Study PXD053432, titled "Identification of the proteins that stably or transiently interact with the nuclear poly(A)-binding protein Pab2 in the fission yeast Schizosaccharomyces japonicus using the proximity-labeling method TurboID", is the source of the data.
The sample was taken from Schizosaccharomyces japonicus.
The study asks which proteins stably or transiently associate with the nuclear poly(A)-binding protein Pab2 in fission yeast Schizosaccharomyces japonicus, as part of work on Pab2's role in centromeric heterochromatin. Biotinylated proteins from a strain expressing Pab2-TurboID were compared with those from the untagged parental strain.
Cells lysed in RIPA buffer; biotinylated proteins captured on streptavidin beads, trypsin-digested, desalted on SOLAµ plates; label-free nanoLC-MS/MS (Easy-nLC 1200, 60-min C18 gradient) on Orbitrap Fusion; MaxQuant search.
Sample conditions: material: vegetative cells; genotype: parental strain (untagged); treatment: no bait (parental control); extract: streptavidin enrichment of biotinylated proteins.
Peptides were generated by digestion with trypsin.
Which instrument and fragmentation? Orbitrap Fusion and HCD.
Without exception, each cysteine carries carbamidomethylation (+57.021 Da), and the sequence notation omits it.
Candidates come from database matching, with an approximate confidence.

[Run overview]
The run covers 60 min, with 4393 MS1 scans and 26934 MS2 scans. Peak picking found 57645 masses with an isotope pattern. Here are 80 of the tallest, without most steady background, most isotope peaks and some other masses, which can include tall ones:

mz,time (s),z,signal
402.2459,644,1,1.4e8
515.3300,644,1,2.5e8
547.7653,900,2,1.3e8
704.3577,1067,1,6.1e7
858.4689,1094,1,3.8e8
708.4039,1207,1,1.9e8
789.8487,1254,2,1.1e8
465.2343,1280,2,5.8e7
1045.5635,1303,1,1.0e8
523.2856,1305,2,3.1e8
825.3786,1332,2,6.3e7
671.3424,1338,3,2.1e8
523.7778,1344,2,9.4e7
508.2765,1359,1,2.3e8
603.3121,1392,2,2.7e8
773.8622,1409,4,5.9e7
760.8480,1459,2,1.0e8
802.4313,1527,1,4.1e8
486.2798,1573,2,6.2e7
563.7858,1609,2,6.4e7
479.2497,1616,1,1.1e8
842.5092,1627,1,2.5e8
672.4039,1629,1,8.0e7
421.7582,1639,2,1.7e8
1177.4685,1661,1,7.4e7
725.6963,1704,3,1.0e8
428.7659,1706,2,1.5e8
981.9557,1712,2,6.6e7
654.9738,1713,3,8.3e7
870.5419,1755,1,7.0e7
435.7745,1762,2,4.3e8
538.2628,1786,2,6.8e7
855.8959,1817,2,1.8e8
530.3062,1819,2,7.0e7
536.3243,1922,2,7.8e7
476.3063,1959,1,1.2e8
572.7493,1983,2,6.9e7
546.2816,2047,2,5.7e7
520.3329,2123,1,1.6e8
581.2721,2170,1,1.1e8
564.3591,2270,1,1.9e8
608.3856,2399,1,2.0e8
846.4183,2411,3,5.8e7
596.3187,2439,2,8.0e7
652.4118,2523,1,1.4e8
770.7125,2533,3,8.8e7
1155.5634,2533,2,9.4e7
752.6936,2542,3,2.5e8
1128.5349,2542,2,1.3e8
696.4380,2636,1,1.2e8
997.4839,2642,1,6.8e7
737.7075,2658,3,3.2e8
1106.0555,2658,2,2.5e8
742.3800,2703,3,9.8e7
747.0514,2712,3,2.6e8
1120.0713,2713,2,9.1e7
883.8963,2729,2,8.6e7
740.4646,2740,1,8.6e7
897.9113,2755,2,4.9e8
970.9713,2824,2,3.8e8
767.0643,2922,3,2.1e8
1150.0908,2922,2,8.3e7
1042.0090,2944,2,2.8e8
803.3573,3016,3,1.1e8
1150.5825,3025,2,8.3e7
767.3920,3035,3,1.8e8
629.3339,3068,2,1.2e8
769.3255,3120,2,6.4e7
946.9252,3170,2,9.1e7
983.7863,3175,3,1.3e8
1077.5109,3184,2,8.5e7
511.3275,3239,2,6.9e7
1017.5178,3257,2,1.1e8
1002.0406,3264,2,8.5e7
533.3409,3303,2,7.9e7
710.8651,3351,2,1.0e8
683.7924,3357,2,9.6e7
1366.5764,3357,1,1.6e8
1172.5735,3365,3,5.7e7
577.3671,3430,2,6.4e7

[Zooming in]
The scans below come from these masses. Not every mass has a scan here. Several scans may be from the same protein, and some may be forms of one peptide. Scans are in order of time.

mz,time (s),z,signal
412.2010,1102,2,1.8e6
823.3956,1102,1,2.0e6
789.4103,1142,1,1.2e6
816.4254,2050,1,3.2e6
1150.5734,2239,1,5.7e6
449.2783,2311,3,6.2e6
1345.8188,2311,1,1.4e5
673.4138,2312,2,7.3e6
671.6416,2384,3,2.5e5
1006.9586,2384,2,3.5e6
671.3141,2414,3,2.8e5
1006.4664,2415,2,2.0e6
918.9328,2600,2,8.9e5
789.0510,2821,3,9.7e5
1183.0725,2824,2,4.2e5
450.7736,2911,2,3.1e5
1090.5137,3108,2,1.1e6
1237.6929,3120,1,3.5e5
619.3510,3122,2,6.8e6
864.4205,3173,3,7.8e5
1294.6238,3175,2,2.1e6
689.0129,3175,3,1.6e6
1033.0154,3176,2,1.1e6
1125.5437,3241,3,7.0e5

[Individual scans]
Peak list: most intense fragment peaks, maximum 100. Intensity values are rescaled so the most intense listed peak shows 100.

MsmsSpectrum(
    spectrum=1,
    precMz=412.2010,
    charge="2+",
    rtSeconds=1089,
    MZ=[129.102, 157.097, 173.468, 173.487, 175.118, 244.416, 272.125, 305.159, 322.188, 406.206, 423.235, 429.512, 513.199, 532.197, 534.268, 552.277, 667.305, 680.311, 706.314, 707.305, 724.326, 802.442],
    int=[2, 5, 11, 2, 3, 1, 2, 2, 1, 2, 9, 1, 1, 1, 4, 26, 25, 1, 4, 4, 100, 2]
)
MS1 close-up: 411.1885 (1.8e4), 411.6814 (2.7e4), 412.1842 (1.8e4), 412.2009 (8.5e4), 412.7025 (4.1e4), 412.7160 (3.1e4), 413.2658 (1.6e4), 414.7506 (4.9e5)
Ranked matches:
1) VGDETFR (0.99)
Explained peaks:
129.10,a2+
157.10,b2+
175.12,y1+
272.13,b3+
305.16,y2-NH3+
322.19,y2+
406.21,y3-NH3+
423.24,y3+
534.27,y4-H2O+
552.28,y4+
667.31,y5+
706.31,y6-H2O+
707.31,y6-NH3+
724.33,y6+

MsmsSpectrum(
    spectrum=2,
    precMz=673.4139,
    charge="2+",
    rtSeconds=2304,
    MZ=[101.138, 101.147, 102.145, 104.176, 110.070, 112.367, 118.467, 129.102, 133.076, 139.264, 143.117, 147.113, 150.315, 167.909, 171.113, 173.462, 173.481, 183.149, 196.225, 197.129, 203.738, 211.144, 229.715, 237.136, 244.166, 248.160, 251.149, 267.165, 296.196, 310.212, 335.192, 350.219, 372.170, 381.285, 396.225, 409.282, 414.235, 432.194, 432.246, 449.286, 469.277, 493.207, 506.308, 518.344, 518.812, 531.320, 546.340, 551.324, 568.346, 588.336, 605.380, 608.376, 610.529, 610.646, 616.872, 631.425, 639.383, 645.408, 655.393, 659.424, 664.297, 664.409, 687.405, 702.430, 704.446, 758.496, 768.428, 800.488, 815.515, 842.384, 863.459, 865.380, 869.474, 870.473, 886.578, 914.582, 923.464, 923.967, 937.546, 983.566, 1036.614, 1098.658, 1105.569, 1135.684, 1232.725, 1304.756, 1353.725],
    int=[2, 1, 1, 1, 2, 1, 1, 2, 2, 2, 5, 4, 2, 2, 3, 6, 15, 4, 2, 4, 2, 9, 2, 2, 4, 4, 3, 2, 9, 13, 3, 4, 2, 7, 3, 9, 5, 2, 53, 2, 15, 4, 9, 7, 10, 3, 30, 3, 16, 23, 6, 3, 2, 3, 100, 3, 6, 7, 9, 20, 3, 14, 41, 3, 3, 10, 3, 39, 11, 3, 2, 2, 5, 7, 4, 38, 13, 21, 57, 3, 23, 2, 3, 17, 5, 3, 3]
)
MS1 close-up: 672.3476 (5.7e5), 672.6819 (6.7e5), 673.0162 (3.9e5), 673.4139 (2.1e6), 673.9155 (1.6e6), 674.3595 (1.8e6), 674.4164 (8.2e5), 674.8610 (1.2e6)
Ranked matches:
1) IPVVHIVGVPSTK (0.99)
Explained peaks:
110.07,immonium H
129.10,y1-H2O+
147.11,y1+
183.15,a2+
197.13,int PV
211.14,b2+
237.14,int VH
248.16,y2+
251.15,int HI
296.20,int PVV
310.21,b3+
335.19,y3+
350.22,int VHI
381.29,a4+
409.28,b4+
414.24,y4-H2O+
432.25,y4+
449.29,int VVHI
469.28,y9++
518.34,a5+
518.81,y10++
531.32,y5+
546.34,b5+
568.35,y11++
588.34,y6+
616.87,y12++
631.43,a6+
645.41,int PVVHIV
659.42,b6+
664.41,prec-H2O++
687.41,y7+
758.50,b7+
800.49,y8+
815.52,b8+
914.58,b9+
937.55,y9+
1036.61,y10+
1098.66,b11+
1135.68,y11+
1232.73,y12+

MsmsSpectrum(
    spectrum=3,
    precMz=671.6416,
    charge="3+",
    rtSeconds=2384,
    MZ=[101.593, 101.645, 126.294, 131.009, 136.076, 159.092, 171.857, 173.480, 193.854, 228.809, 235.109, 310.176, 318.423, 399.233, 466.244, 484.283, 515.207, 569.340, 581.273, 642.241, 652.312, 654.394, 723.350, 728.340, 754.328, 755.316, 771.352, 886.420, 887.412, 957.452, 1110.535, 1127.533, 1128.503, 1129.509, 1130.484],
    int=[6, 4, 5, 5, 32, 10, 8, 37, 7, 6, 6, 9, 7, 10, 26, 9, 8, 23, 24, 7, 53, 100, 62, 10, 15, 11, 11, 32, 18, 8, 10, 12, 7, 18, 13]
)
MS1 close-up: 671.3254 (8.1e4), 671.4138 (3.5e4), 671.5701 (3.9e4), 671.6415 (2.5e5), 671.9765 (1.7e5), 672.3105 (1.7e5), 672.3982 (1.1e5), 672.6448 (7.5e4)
Ranked matches:
1) WVGNANELN[Deamidated]GAYAADGYAR (0.90)
Explained peaks:
136.08,immonium Y
159.09,immonium W
235.11,int AY
466.24,y4+
581.27,y5+
652.31,y6+
723.35,y7+
754.33,b7-NH3+
771.35,b7+
886.42,y8+
957.45,y9+
1127.53,b11+
1129.51,y11+

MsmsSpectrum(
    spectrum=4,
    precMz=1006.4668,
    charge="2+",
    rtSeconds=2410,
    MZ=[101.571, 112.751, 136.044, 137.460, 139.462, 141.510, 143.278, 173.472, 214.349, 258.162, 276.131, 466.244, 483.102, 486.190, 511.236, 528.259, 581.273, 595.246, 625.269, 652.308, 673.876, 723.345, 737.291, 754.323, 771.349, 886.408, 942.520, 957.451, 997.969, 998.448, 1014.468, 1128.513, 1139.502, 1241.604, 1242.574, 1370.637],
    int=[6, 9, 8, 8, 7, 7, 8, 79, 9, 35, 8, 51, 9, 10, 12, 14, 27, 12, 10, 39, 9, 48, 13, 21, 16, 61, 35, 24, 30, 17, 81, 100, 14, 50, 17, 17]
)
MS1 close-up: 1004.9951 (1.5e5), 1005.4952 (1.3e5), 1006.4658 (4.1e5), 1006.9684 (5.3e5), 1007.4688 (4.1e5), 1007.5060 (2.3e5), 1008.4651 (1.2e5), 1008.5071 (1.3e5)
Compared with scan 3, the neutral mass is about 0.98 Da lighter. The peaks in common include scan 3's b7+, y4+, y5+, y6+, y7+, y8+ and y9+. Shifted by that mass: scan 3's y11+ to 1128.51.
Ranked matches:
1) WVGNANELNGAYAADGYAR (0.99)
Explained peaks:
258.16,a2+
466.24,y4+
511.24,b5-NH3+
528.26,b5+
581.27,y5+
625.27,b6-NH3+
652.31,y6+
723.35,y7+
754.32,b7-NH3+
771.35,b7+
886.41,y8+
957.45,y9+
997.97,prec-NH3++
1014.47,y10+
1128.51,y11+
1241.60,y12+
1370.64,y13+

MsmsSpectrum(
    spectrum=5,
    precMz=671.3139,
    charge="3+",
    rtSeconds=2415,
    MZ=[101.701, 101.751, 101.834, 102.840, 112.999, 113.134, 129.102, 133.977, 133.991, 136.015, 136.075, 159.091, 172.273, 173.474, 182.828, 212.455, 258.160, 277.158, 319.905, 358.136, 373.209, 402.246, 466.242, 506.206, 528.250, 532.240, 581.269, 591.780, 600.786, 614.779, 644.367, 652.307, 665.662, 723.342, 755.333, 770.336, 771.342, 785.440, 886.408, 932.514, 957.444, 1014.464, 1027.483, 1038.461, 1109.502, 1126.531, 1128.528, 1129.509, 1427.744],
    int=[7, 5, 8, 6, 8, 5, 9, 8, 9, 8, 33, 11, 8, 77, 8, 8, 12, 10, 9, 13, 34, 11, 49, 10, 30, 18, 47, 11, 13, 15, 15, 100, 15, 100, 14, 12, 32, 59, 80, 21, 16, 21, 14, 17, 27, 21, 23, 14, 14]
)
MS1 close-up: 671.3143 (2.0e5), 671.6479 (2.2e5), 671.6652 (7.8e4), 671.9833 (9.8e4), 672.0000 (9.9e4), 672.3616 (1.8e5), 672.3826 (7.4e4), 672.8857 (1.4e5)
Same neutral mass as scan 4, at another charge and at about the same time. The peaks in common include that scan's b7+, y4+, y5+, y6+, y7+, y8+, y9+ and y10+.
Ranked matches:
1) WVGNANELNGAYAADGYAR (0.99)
Explained peaks:
136.08,immonium Y
159.09,immonium W
258.16,a2+
466.24,y4+
581.27,y5+
652.31,y6+
723.34,y7+
771.34,b7+
886.41,y8+
957.44,y9+
1014.46,y10+
1038.46,b10-NH3+
1109.50,b11-NH3+
1126.53,b11+

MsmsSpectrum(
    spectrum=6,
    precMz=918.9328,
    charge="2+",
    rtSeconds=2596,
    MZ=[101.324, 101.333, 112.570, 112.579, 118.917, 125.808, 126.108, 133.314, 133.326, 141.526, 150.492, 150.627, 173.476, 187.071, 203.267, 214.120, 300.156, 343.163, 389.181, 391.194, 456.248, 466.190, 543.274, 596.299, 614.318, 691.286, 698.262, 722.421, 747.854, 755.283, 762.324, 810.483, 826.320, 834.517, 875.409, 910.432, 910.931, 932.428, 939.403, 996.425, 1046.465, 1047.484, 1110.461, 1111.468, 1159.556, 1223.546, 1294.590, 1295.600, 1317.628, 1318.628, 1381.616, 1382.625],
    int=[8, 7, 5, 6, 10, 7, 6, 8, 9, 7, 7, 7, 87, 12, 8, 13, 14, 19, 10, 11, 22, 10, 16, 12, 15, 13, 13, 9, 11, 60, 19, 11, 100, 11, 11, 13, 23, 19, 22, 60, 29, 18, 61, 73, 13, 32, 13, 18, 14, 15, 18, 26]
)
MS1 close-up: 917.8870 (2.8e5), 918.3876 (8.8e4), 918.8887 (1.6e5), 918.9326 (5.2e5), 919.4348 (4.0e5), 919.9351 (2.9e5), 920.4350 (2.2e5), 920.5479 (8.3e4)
Ranked matches:
1) GVGELSALNGIAGCM[Oxidation]SER (0.99)
Explained peaks:
187.07,int GE
214.12,b3+
300.16,int GEL
343.16,b4+
391.19,y3+
456.25,b5+
543.27,b6+
596.30,b7-H2O+
614.32,b7+
691.29,y6-CH4SO+
698.26,y5+
747.85,y14++
755.28,y6+
762.32,y7-CH4SO+
826.32,y7+
875.41,y8-CH4SO+
910.43,prec-NH3++
910.93,prec-NH3++ isotope
932.43,y9-CH4SO+
939.40,y8+
996.43,y9+
1046.47,y10-CH4SO+
1110.46,y10+
1111.47,y10+ isotope
1159.56,y11-CH4SO+
1223.55,y11+
1294.59,y12+
1295.60,y12+ isotope
1317.63,y13-CH4SO+
1318.63,y13-CH4SO+ isotope
1381.62,y13+
1382.63,y13+ isotope

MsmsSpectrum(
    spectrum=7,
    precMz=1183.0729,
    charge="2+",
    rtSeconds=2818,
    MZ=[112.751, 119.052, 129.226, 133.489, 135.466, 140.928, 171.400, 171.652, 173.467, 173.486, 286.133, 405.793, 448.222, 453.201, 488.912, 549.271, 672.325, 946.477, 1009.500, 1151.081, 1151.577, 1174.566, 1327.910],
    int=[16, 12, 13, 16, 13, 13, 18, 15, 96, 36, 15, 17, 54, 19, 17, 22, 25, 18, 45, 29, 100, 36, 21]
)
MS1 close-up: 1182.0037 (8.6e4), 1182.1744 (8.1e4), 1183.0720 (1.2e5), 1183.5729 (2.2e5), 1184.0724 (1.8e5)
Ranked matches:
1) EETQALIDATHFPTYVTPM[Oxidation]GK (0.60)
Explained peaks:
448.22,y4+
549.27,y5+
672.33,b6+
1009.50,y9+
1151.08,prec-CH4SO++
1174.57,prec-NH3++

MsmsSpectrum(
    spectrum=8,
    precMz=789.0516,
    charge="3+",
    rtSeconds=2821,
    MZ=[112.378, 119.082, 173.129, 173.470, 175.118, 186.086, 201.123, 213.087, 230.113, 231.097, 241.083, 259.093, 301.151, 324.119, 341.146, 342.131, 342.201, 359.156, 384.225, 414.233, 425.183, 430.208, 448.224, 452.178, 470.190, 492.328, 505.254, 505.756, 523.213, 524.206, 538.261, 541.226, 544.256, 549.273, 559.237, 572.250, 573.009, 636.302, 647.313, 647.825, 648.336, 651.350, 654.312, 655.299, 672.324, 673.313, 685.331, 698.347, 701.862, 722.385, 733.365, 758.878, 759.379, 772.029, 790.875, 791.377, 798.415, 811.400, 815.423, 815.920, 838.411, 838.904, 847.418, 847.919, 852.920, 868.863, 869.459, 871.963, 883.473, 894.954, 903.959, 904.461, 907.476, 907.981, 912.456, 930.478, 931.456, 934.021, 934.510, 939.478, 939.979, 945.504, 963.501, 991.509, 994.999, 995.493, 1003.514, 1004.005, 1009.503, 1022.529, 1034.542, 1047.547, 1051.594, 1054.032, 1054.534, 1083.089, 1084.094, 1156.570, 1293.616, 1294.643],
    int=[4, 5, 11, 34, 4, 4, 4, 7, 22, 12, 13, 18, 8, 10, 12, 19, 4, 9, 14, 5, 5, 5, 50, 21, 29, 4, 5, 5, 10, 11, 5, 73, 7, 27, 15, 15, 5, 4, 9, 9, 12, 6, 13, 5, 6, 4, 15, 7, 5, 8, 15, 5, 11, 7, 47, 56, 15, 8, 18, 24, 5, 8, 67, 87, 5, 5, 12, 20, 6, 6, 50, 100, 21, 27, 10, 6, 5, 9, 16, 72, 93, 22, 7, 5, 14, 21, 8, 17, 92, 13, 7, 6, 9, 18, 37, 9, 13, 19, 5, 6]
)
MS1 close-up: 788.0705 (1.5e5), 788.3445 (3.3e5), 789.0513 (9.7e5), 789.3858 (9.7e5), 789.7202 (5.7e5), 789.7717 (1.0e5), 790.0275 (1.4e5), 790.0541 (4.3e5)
Ranked matches:
1) EETQALIDATHFPTYVTPM[Oxidation]GK (0.99)
Explained peaks:
173.13,int VT-CO
201.12,int VT
230.11,int TQ
231.10,a2+
241.08,b2-H2O+
259.09,b2+
301.15,int TQA
341.15,int ETQ-H2O
342.13,b3-H2O+
342.20,int LID
359.16,int ETQ
384.23,y4-CH4SO+
414.23,int TQAL
448.22,y4+
470.19,b4-H2O+
505.25,y9++
505.76,y9++ isotope
541.23,b5-H2O+
549.27,y5+
559.24,b5+
647.31,y11++
648.34,y6+
654.31,b6-H2O+
655.30,b6-NH3+
672.32,b6+
733.37,y13++
758.88,y14-CH4SO++
790.88,y14++
791.38,y14++ isotope
811.40,y7+
815.42,y15-CH4SO++
815.92,y15-CH4SO++ isotope
838.41,y15-H2O++
838.90,y15-NH3++
847.42,y15++
847.92,y15++ isotope
871.96,y16-CH4SO++
894.95,y16-H2O++
903.96,y16++
904.46,y16++ isotope
907.48,y17-CH4SO++
907.98,y17-CH4SO++ isotope
912.46,y8+
930.48,y17-H2O++
939.48,y17++
939.98,y17++ isotope
945.50,y9-CH4SO+
995.00,y18-NH3++
995.49,y18-NH3++ isotope
1003.51,y18++
1009.50,y9+
1054.03,y19++
1054.53,y19++ isotope
1156.57,y10+
1293.62,y11+

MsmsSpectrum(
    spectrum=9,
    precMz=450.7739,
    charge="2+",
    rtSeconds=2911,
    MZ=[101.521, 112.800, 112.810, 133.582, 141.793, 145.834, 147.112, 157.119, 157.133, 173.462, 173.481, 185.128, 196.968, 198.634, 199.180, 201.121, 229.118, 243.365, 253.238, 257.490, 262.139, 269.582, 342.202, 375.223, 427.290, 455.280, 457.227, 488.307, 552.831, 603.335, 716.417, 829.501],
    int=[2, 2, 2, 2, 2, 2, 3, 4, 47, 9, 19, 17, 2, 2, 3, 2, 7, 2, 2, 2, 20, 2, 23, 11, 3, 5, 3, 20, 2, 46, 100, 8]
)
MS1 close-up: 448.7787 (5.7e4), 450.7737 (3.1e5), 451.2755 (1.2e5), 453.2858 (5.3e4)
Ranked matches:
1) ALLDLIDK (0.99)
Explained peaks:
147.11,y1+
157.13,a2+
185.13,b2+
201.12,int LD-CO
229.12,int LD
262.14,y2+
342.20,int LLD
375.22,y3+
457.23,int DLID
488.31,y4+
603.34,y5+
716.42,y6+
829.50,y7+

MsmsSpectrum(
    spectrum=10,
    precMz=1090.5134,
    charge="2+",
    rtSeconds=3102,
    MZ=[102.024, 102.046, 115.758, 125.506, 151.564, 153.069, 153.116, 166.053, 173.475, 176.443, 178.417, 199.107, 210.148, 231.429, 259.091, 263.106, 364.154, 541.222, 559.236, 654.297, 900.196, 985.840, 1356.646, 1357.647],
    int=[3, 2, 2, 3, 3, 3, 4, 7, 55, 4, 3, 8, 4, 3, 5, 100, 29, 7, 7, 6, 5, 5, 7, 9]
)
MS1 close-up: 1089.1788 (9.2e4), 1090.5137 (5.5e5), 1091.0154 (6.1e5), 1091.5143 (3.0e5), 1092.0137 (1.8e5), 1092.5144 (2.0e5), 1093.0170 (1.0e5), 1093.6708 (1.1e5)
Compared with scan 8, this peptide measures about 185.12 Da lighter. Shared peaks include that scan's b2+ and b5+. Shifted by that mass: scan 8's y4+ to 263.11 (y2+ here), y5+ to 364.15 (y3+ here).
Ranked matches:
1) EETQALIDATHFPTYVTPM[Oxidation] (0.90)
Explained peaks:
166.05,y1+
199.11,y2-CH4SO+
259.09,b2+
263.11,y2+
364.15,y3+
541.22,b5-H2O+
559.24,b5+
1356.65,b12+
1357.65,b12+ isotope

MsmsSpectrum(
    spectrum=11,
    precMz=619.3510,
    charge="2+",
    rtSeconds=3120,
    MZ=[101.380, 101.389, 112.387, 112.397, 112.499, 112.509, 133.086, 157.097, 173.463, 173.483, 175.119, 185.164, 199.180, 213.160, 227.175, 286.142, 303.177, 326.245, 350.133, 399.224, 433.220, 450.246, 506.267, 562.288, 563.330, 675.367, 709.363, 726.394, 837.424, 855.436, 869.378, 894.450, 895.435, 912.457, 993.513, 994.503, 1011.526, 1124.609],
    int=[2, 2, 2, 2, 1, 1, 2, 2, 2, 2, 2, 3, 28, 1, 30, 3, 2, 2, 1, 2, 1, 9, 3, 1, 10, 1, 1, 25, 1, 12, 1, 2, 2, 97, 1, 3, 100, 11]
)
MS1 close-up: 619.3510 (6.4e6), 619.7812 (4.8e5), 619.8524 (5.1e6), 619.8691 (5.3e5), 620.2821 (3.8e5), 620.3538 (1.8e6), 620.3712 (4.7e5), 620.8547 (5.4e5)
Ranked matches:
1) ILVGEYLFQR (0.99)
Explained peaks:
157.10,int VG
175.12,y1+
185.16,int LV-CO
199.18,a2+
213.16,int LV
227.18,b2+
286.14,int VGE
303.18,y2+
326.25,b3+
350.13,int GEY
399.22,int LVGE
433.22,y3-NH3+
450.25,y3+
506.27,y8++
563.33,y4+
675.37,b6+
709.36,y5-NH3+
726.39,y5+
837.42,y6-H2O+
855.44,y6+
894.45,y7-H2O+
895.44,y7-NH3+
912.46,y7+
993.51,y8-H2O+
994.50,y8-NH3+
1011.53,y8+
1124.61,y9+

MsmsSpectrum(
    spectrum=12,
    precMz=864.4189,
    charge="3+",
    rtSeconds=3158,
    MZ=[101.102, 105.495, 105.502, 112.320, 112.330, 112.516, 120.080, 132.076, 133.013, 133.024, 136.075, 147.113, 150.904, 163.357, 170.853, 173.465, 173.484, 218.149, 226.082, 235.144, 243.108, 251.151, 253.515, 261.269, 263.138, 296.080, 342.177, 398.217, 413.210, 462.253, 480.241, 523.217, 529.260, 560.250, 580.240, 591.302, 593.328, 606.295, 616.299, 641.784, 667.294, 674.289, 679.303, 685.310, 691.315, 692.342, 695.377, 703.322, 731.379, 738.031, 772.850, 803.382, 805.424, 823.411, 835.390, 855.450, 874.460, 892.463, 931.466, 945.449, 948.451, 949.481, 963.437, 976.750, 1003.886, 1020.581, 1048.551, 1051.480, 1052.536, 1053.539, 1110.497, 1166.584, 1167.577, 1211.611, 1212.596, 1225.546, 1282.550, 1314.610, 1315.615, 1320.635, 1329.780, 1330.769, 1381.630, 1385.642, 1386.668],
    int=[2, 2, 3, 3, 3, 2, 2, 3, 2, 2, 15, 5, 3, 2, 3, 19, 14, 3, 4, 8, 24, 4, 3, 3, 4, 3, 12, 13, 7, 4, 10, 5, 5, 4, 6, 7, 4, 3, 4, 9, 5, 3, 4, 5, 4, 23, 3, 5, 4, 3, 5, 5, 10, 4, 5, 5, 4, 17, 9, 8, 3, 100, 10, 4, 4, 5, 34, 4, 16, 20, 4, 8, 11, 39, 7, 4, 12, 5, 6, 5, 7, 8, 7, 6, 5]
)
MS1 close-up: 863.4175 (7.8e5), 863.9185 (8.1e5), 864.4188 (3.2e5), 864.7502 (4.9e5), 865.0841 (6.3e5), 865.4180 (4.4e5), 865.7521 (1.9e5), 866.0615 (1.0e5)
Ranked matches:
1) TAINESSPYFDGVYVGSLTEPDVK picked at isotope +3 (0.50)
Explained peaks:
120.08,immonium F
136.08,immonium Y
147.11,y1+
529.26,b5+
616.30,b6+
685.31,b7-H2O+
703.32,b7+
963.44,b9+
1110.50,b10+
1225.55,b11+
1282.55,b12+
1381.63,b13+

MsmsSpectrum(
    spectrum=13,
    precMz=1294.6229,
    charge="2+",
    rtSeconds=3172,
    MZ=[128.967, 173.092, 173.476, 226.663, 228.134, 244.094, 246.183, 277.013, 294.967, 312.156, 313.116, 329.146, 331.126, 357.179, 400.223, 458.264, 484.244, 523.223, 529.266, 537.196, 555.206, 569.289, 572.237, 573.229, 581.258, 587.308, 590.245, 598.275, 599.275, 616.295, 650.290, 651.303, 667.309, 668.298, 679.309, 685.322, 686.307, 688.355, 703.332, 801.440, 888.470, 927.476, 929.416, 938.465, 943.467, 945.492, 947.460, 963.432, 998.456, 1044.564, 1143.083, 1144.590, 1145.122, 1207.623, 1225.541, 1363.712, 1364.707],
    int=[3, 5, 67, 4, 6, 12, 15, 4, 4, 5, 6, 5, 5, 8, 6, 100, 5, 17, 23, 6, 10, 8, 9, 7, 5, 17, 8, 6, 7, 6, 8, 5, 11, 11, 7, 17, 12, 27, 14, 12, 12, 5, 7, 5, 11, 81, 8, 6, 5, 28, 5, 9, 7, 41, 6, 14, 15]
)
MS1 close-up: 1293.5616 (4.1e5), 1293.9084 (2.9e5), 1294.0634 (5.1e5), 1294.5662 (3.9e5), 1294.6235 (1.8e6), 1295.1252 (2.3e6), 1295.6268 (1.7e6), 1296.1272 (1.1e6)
Ranked matches:
1) TAINESSPYFDGVYVGSLTEPDVK (0.99)
Explained peaks:
173.09,b2+
228.13,int IN
244.09,int NE
246.18,y2+
312.16,int PDV
313.12,int NES-H2O
331.13,int NES
357.18,int INE
400.22,b4+
458.26,y4+
523.22,int PYFD
529.27,b5+
569.29,y5-H2O+
587.31,y5+
599.28,b6-NH3+
616.30,b6+
679.31,int PYFDGV
685.32,b7-H2O+
686.31,b7-NH3+
688.36,y6+
703.33,b7+
801.44,y7+
888.47,y8+
927.48,y9-H2O+
943.47,y17++
945.49,y9+
963.43,b9+
1044.56,y10+
1207.62,y11+
1225.54,b11+
1363.71,y13+
1364.71,y13+ isotope

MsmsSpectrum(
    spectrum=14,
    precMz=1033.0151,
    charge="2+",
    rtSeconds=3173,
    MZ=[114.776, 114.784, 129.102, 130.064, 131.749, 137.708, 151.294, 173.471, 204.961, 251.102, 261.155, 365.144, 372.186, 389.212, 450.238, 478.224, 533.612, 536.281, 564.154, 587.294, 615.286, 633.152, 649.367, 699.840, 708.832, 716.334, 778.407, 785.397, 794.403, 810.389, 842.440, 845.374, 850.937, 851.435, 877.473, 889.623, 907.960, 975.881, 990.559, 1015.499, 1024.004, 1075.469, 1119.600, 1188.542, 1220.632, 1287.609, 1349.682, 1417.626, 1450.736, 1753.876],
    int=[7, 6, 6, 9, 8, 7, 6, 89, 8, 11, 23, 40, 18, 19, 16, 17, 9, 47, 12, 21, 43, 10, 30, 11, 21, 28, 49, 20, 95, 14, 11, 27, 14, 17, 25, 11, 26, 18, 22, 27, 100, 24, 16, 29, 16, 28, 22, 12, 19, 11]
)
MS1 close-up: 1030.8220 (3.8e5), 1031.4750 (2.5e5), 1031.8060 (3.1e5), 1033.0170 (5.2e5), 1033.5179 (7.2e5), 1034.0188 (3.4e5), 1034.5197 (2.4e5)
Ranked matches:
1) SYNIHTETELVELFQNK (0.99)
Explained peaks:
129.10,y1-H2O+
251.10,b2+
261.16,y2+
365.14,b3+
372.19,y3-NH3+
389.21,y3+
478.22,b4+
536.28,y4+
587.29,a5+
615.29,b5+
649.37,y5+
708.83,b12++
716.33,b6+
778.41,y6+
785.40,y13-H2O++
794.40,y13++
845.37,b7+
850.94,y14++
851.44,y14++ isotope
877.47,y7+
907.96,y15++
990.56,y8+
1024.00,prec-H2O++
1075.47,b9+
1119.60,y9+
1188.54,b10+
1287.61,b11+
1349.68,y11+
1450.74,y12+

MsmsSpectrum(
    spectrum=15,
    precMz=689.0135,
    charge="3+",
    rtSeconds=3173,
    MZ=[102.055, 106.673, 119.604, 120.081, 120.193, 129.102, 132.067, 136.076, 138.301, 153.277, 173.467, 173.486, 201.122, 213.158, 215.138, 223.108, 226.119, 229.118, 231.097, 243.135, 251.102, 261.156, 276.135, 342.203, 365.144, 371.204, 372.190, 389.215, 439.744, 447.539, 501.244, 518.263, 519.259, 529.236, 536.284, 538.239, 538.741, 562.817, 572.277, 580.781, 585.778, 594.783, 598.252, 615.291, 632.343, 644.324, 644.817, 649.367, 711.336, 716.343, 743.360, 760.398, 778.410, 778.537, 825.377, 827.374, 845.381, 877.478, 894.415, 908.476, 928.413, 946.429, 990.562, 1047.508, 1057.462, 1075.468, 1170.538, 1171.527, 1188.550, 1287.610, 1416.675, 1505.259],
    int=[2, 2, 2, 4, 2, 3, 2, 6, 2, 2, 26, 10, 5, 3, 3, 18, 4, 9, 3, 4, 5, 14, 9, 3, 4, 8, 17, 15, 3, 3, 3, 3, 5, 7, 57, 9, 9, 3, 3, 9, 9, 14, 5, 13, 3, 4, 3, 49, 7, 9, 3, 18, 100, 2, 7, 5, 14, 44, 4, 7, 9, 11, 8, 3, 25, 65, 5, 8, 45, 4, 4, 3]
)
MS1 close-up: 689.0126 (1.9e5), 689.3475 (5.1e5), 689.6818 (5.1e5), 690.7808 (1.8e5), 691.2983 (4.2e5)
The same neutral mass as scan 14, at another charge and at about the same time. Shared peaks include that scan's b11+, y2+, y3+, y4+, y5+, y6+, y7+ and y8+.
Ranked matches:
1) SYNIHTETELVELFQNK (0.99)
Explained peaks:
102.06,immonium E
120.08,immonium F
129.10,y1-H2O+
136.08,immonium Y
201.12,int VE-CO
215.14,int EL-CO
223.11,a2+
229.12,int VE
231.10,int TE
243.14,int EL
251.10,b2+
261.16,y2+
276.14,int FQ
342.20,int ELV
365.14,b3+
371.20,y3-H2O+
372.19,y3-NH3+
389.22,y3+
518.26,int ELFQ
519.26,y4-NH3+
529.24,b9-H2O++
536.28,y4+
538.24,b9++
538.74,b9++ isotope
585.78,b10-H2O++
594.78,b10++
615.29,b5+
632.34,y5-NH3+
644.32,b11++
649.37,y5+
716.34,b6+
760.40,y6-H2O+
778.41,y6+
827.37,b7-H2O+
845.38,b7+
877.48,y7+
928.41,b8-H2O+
946.43,b8+
990.56,y8+
1057.46,b9-H2O+
1075.47,b9+
1170.54,b10-H2O+
1171.53,b10-NH3+
1188.55,b10+
1287.61,b11+
1416.68,b12+

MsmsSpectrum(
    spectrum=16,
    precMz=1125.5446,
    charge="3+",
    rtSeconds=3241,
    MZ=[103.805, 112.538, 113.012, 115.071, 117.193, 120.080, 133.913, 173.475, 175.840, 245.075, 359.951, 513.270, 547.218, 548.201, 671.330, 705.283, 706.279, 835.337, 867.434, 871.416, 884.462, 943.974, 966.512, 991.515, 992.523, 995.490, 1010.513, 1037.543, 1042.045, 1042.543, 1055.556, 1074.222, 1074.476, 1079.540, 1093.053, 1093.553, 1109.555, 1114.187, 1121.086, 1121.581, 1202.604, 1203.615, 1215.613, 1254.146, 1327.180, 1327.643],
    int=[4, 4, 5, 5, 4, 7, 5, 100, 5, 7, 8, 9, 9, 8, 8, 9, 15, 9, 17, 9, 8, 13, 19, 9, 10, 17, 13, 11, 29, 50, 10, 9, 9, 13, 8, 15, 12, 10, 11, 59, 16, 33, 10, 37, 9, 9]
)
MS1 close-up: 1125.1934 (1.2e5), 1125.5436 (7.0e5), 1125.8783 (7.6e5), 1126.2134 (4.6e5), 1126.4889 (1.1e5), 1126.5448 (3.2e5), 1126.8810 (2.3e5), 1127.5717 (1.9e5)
Ranked matches:
1) SDFNTGTFTYGTPVTNTIELHSTWTQVGTAK (0.60)
Explained peaks:
120.08,immonium F
547.22,b5-H2O+
548.20,b5-NH3+
705.28,b7-H2O+
706.28,b7-NH3+
884.46,y16-H2O++
943.97,y17++
991.52,y9+
992.52,y9+ isotope
1042.05,y19++
1042.54,y19++ isotope
1121.09,y21++
1202.60,y22++
1215.61,y11+

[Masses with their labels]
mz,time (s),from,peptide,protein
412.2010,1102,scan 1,VGDETFR,Pyruvate decarboxylase (B6K7W8)
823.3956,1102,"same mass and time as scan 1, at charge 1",VGDETFR,Pyruvate decarboxylase (B6K7W8)
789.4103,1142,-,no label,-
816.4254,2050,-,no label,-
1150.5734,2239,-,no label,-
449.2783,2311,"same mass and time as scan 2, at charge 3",IPVVHIVGVPSTK,Pyruvate decarboxylase (B6K7W8)
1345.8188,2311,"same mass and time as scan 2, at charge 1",IPVVHIVGVPSTK,Pyruvate decarboxylase (B6K7W8)
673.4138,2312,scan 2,IPVVHIVGVPSTK,Pyruvate decarboxylase (B6K7W8)
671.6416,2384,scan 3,WVGNANELN[Deamidated]GAYAADGYAR,Pyruvate decarboxylase (B6K7W8)
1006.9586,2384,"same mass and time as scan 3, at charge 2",WVGNANELN[Deamidated]GAYAADGYAR,Pyruvate decarboxylase (B6K7W8)
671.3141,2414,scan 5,WVGNANELNGAYAADGYAR,Pyruvate decarboxylase (B6K7W8)
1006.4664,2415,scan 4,WVGNANELNGAYAADGYAR,Pyruvate decarboxylase (B6K7W8)
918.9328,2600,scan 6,GVGELSALNGIAGCM[Oxidation]SER,Pyruvate decarboxylase (B6K7W8)
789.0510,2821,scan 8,EETQALIDATHFPTYVTPM[Oxidation]GK,a variant or close relative of Pyruvate decarboxylase (B6K7W8)
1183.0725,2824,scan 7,EETQALIDATHFPTYVTPM[Oxidation]GK (uncertain),"a variant or close relative of Pyruvate decarboxylase (B6K7W8), if the peptide is right"
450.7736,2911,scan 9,ALLDLIDK,Pyruvate decarboxylase (B6K7W8)
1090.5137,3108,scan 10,EETQALIDATHFPTYVTPM[Oxidation],a variant or close relative of Pyruvate decarboxylase (B6K7W8)
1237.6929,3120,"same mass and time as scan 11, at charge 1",ILVGEYLFQR,Pyruvate decarboxylase (B6K7W8)
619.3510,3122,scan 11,ILVGEYLFQR,Pyruvate decarboxylase (B6K7W8)
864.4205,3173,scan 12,TAINESSPYFDGVYVGSLTEPDVK picked at isotope +3 (uncertain),"a variant or close relative of Pyruvate decarboxylase (B6K7W8), if the peptide is right"
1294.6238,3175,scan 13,TAINESSPYFDGVYVGSLTEPDVK,a variant or close relative of Pyruvate decarboxylase (B6K7W8)
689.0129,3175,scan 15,SYNIHTETELVELFQNK,a variant or close relative of Pyruvate decarboxylase (B6K7W8)
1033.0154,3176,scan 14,SYNIHTETELVELFQNK,a variant or close relative of Pyruvate decarboxylase (B6K7W8)
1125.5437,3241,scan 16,SDFNTGTFTYGTPVTNTIELHSTWTQVGTAK (uncertain),"a variant or close relative of Pyruvate decarboxylase (B6K7W8), if the peptide is right"

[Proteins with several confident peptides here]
- Scans 1, 2, 3, 4, 5, 6, 8, 9, 10, 11, 13, 14 and 15: 10 peptides of Pyruvate decarboxylase (SJAG_04842, B6K7W8) or of its close relatives. Scans 7, 12 and 16 may belong here too.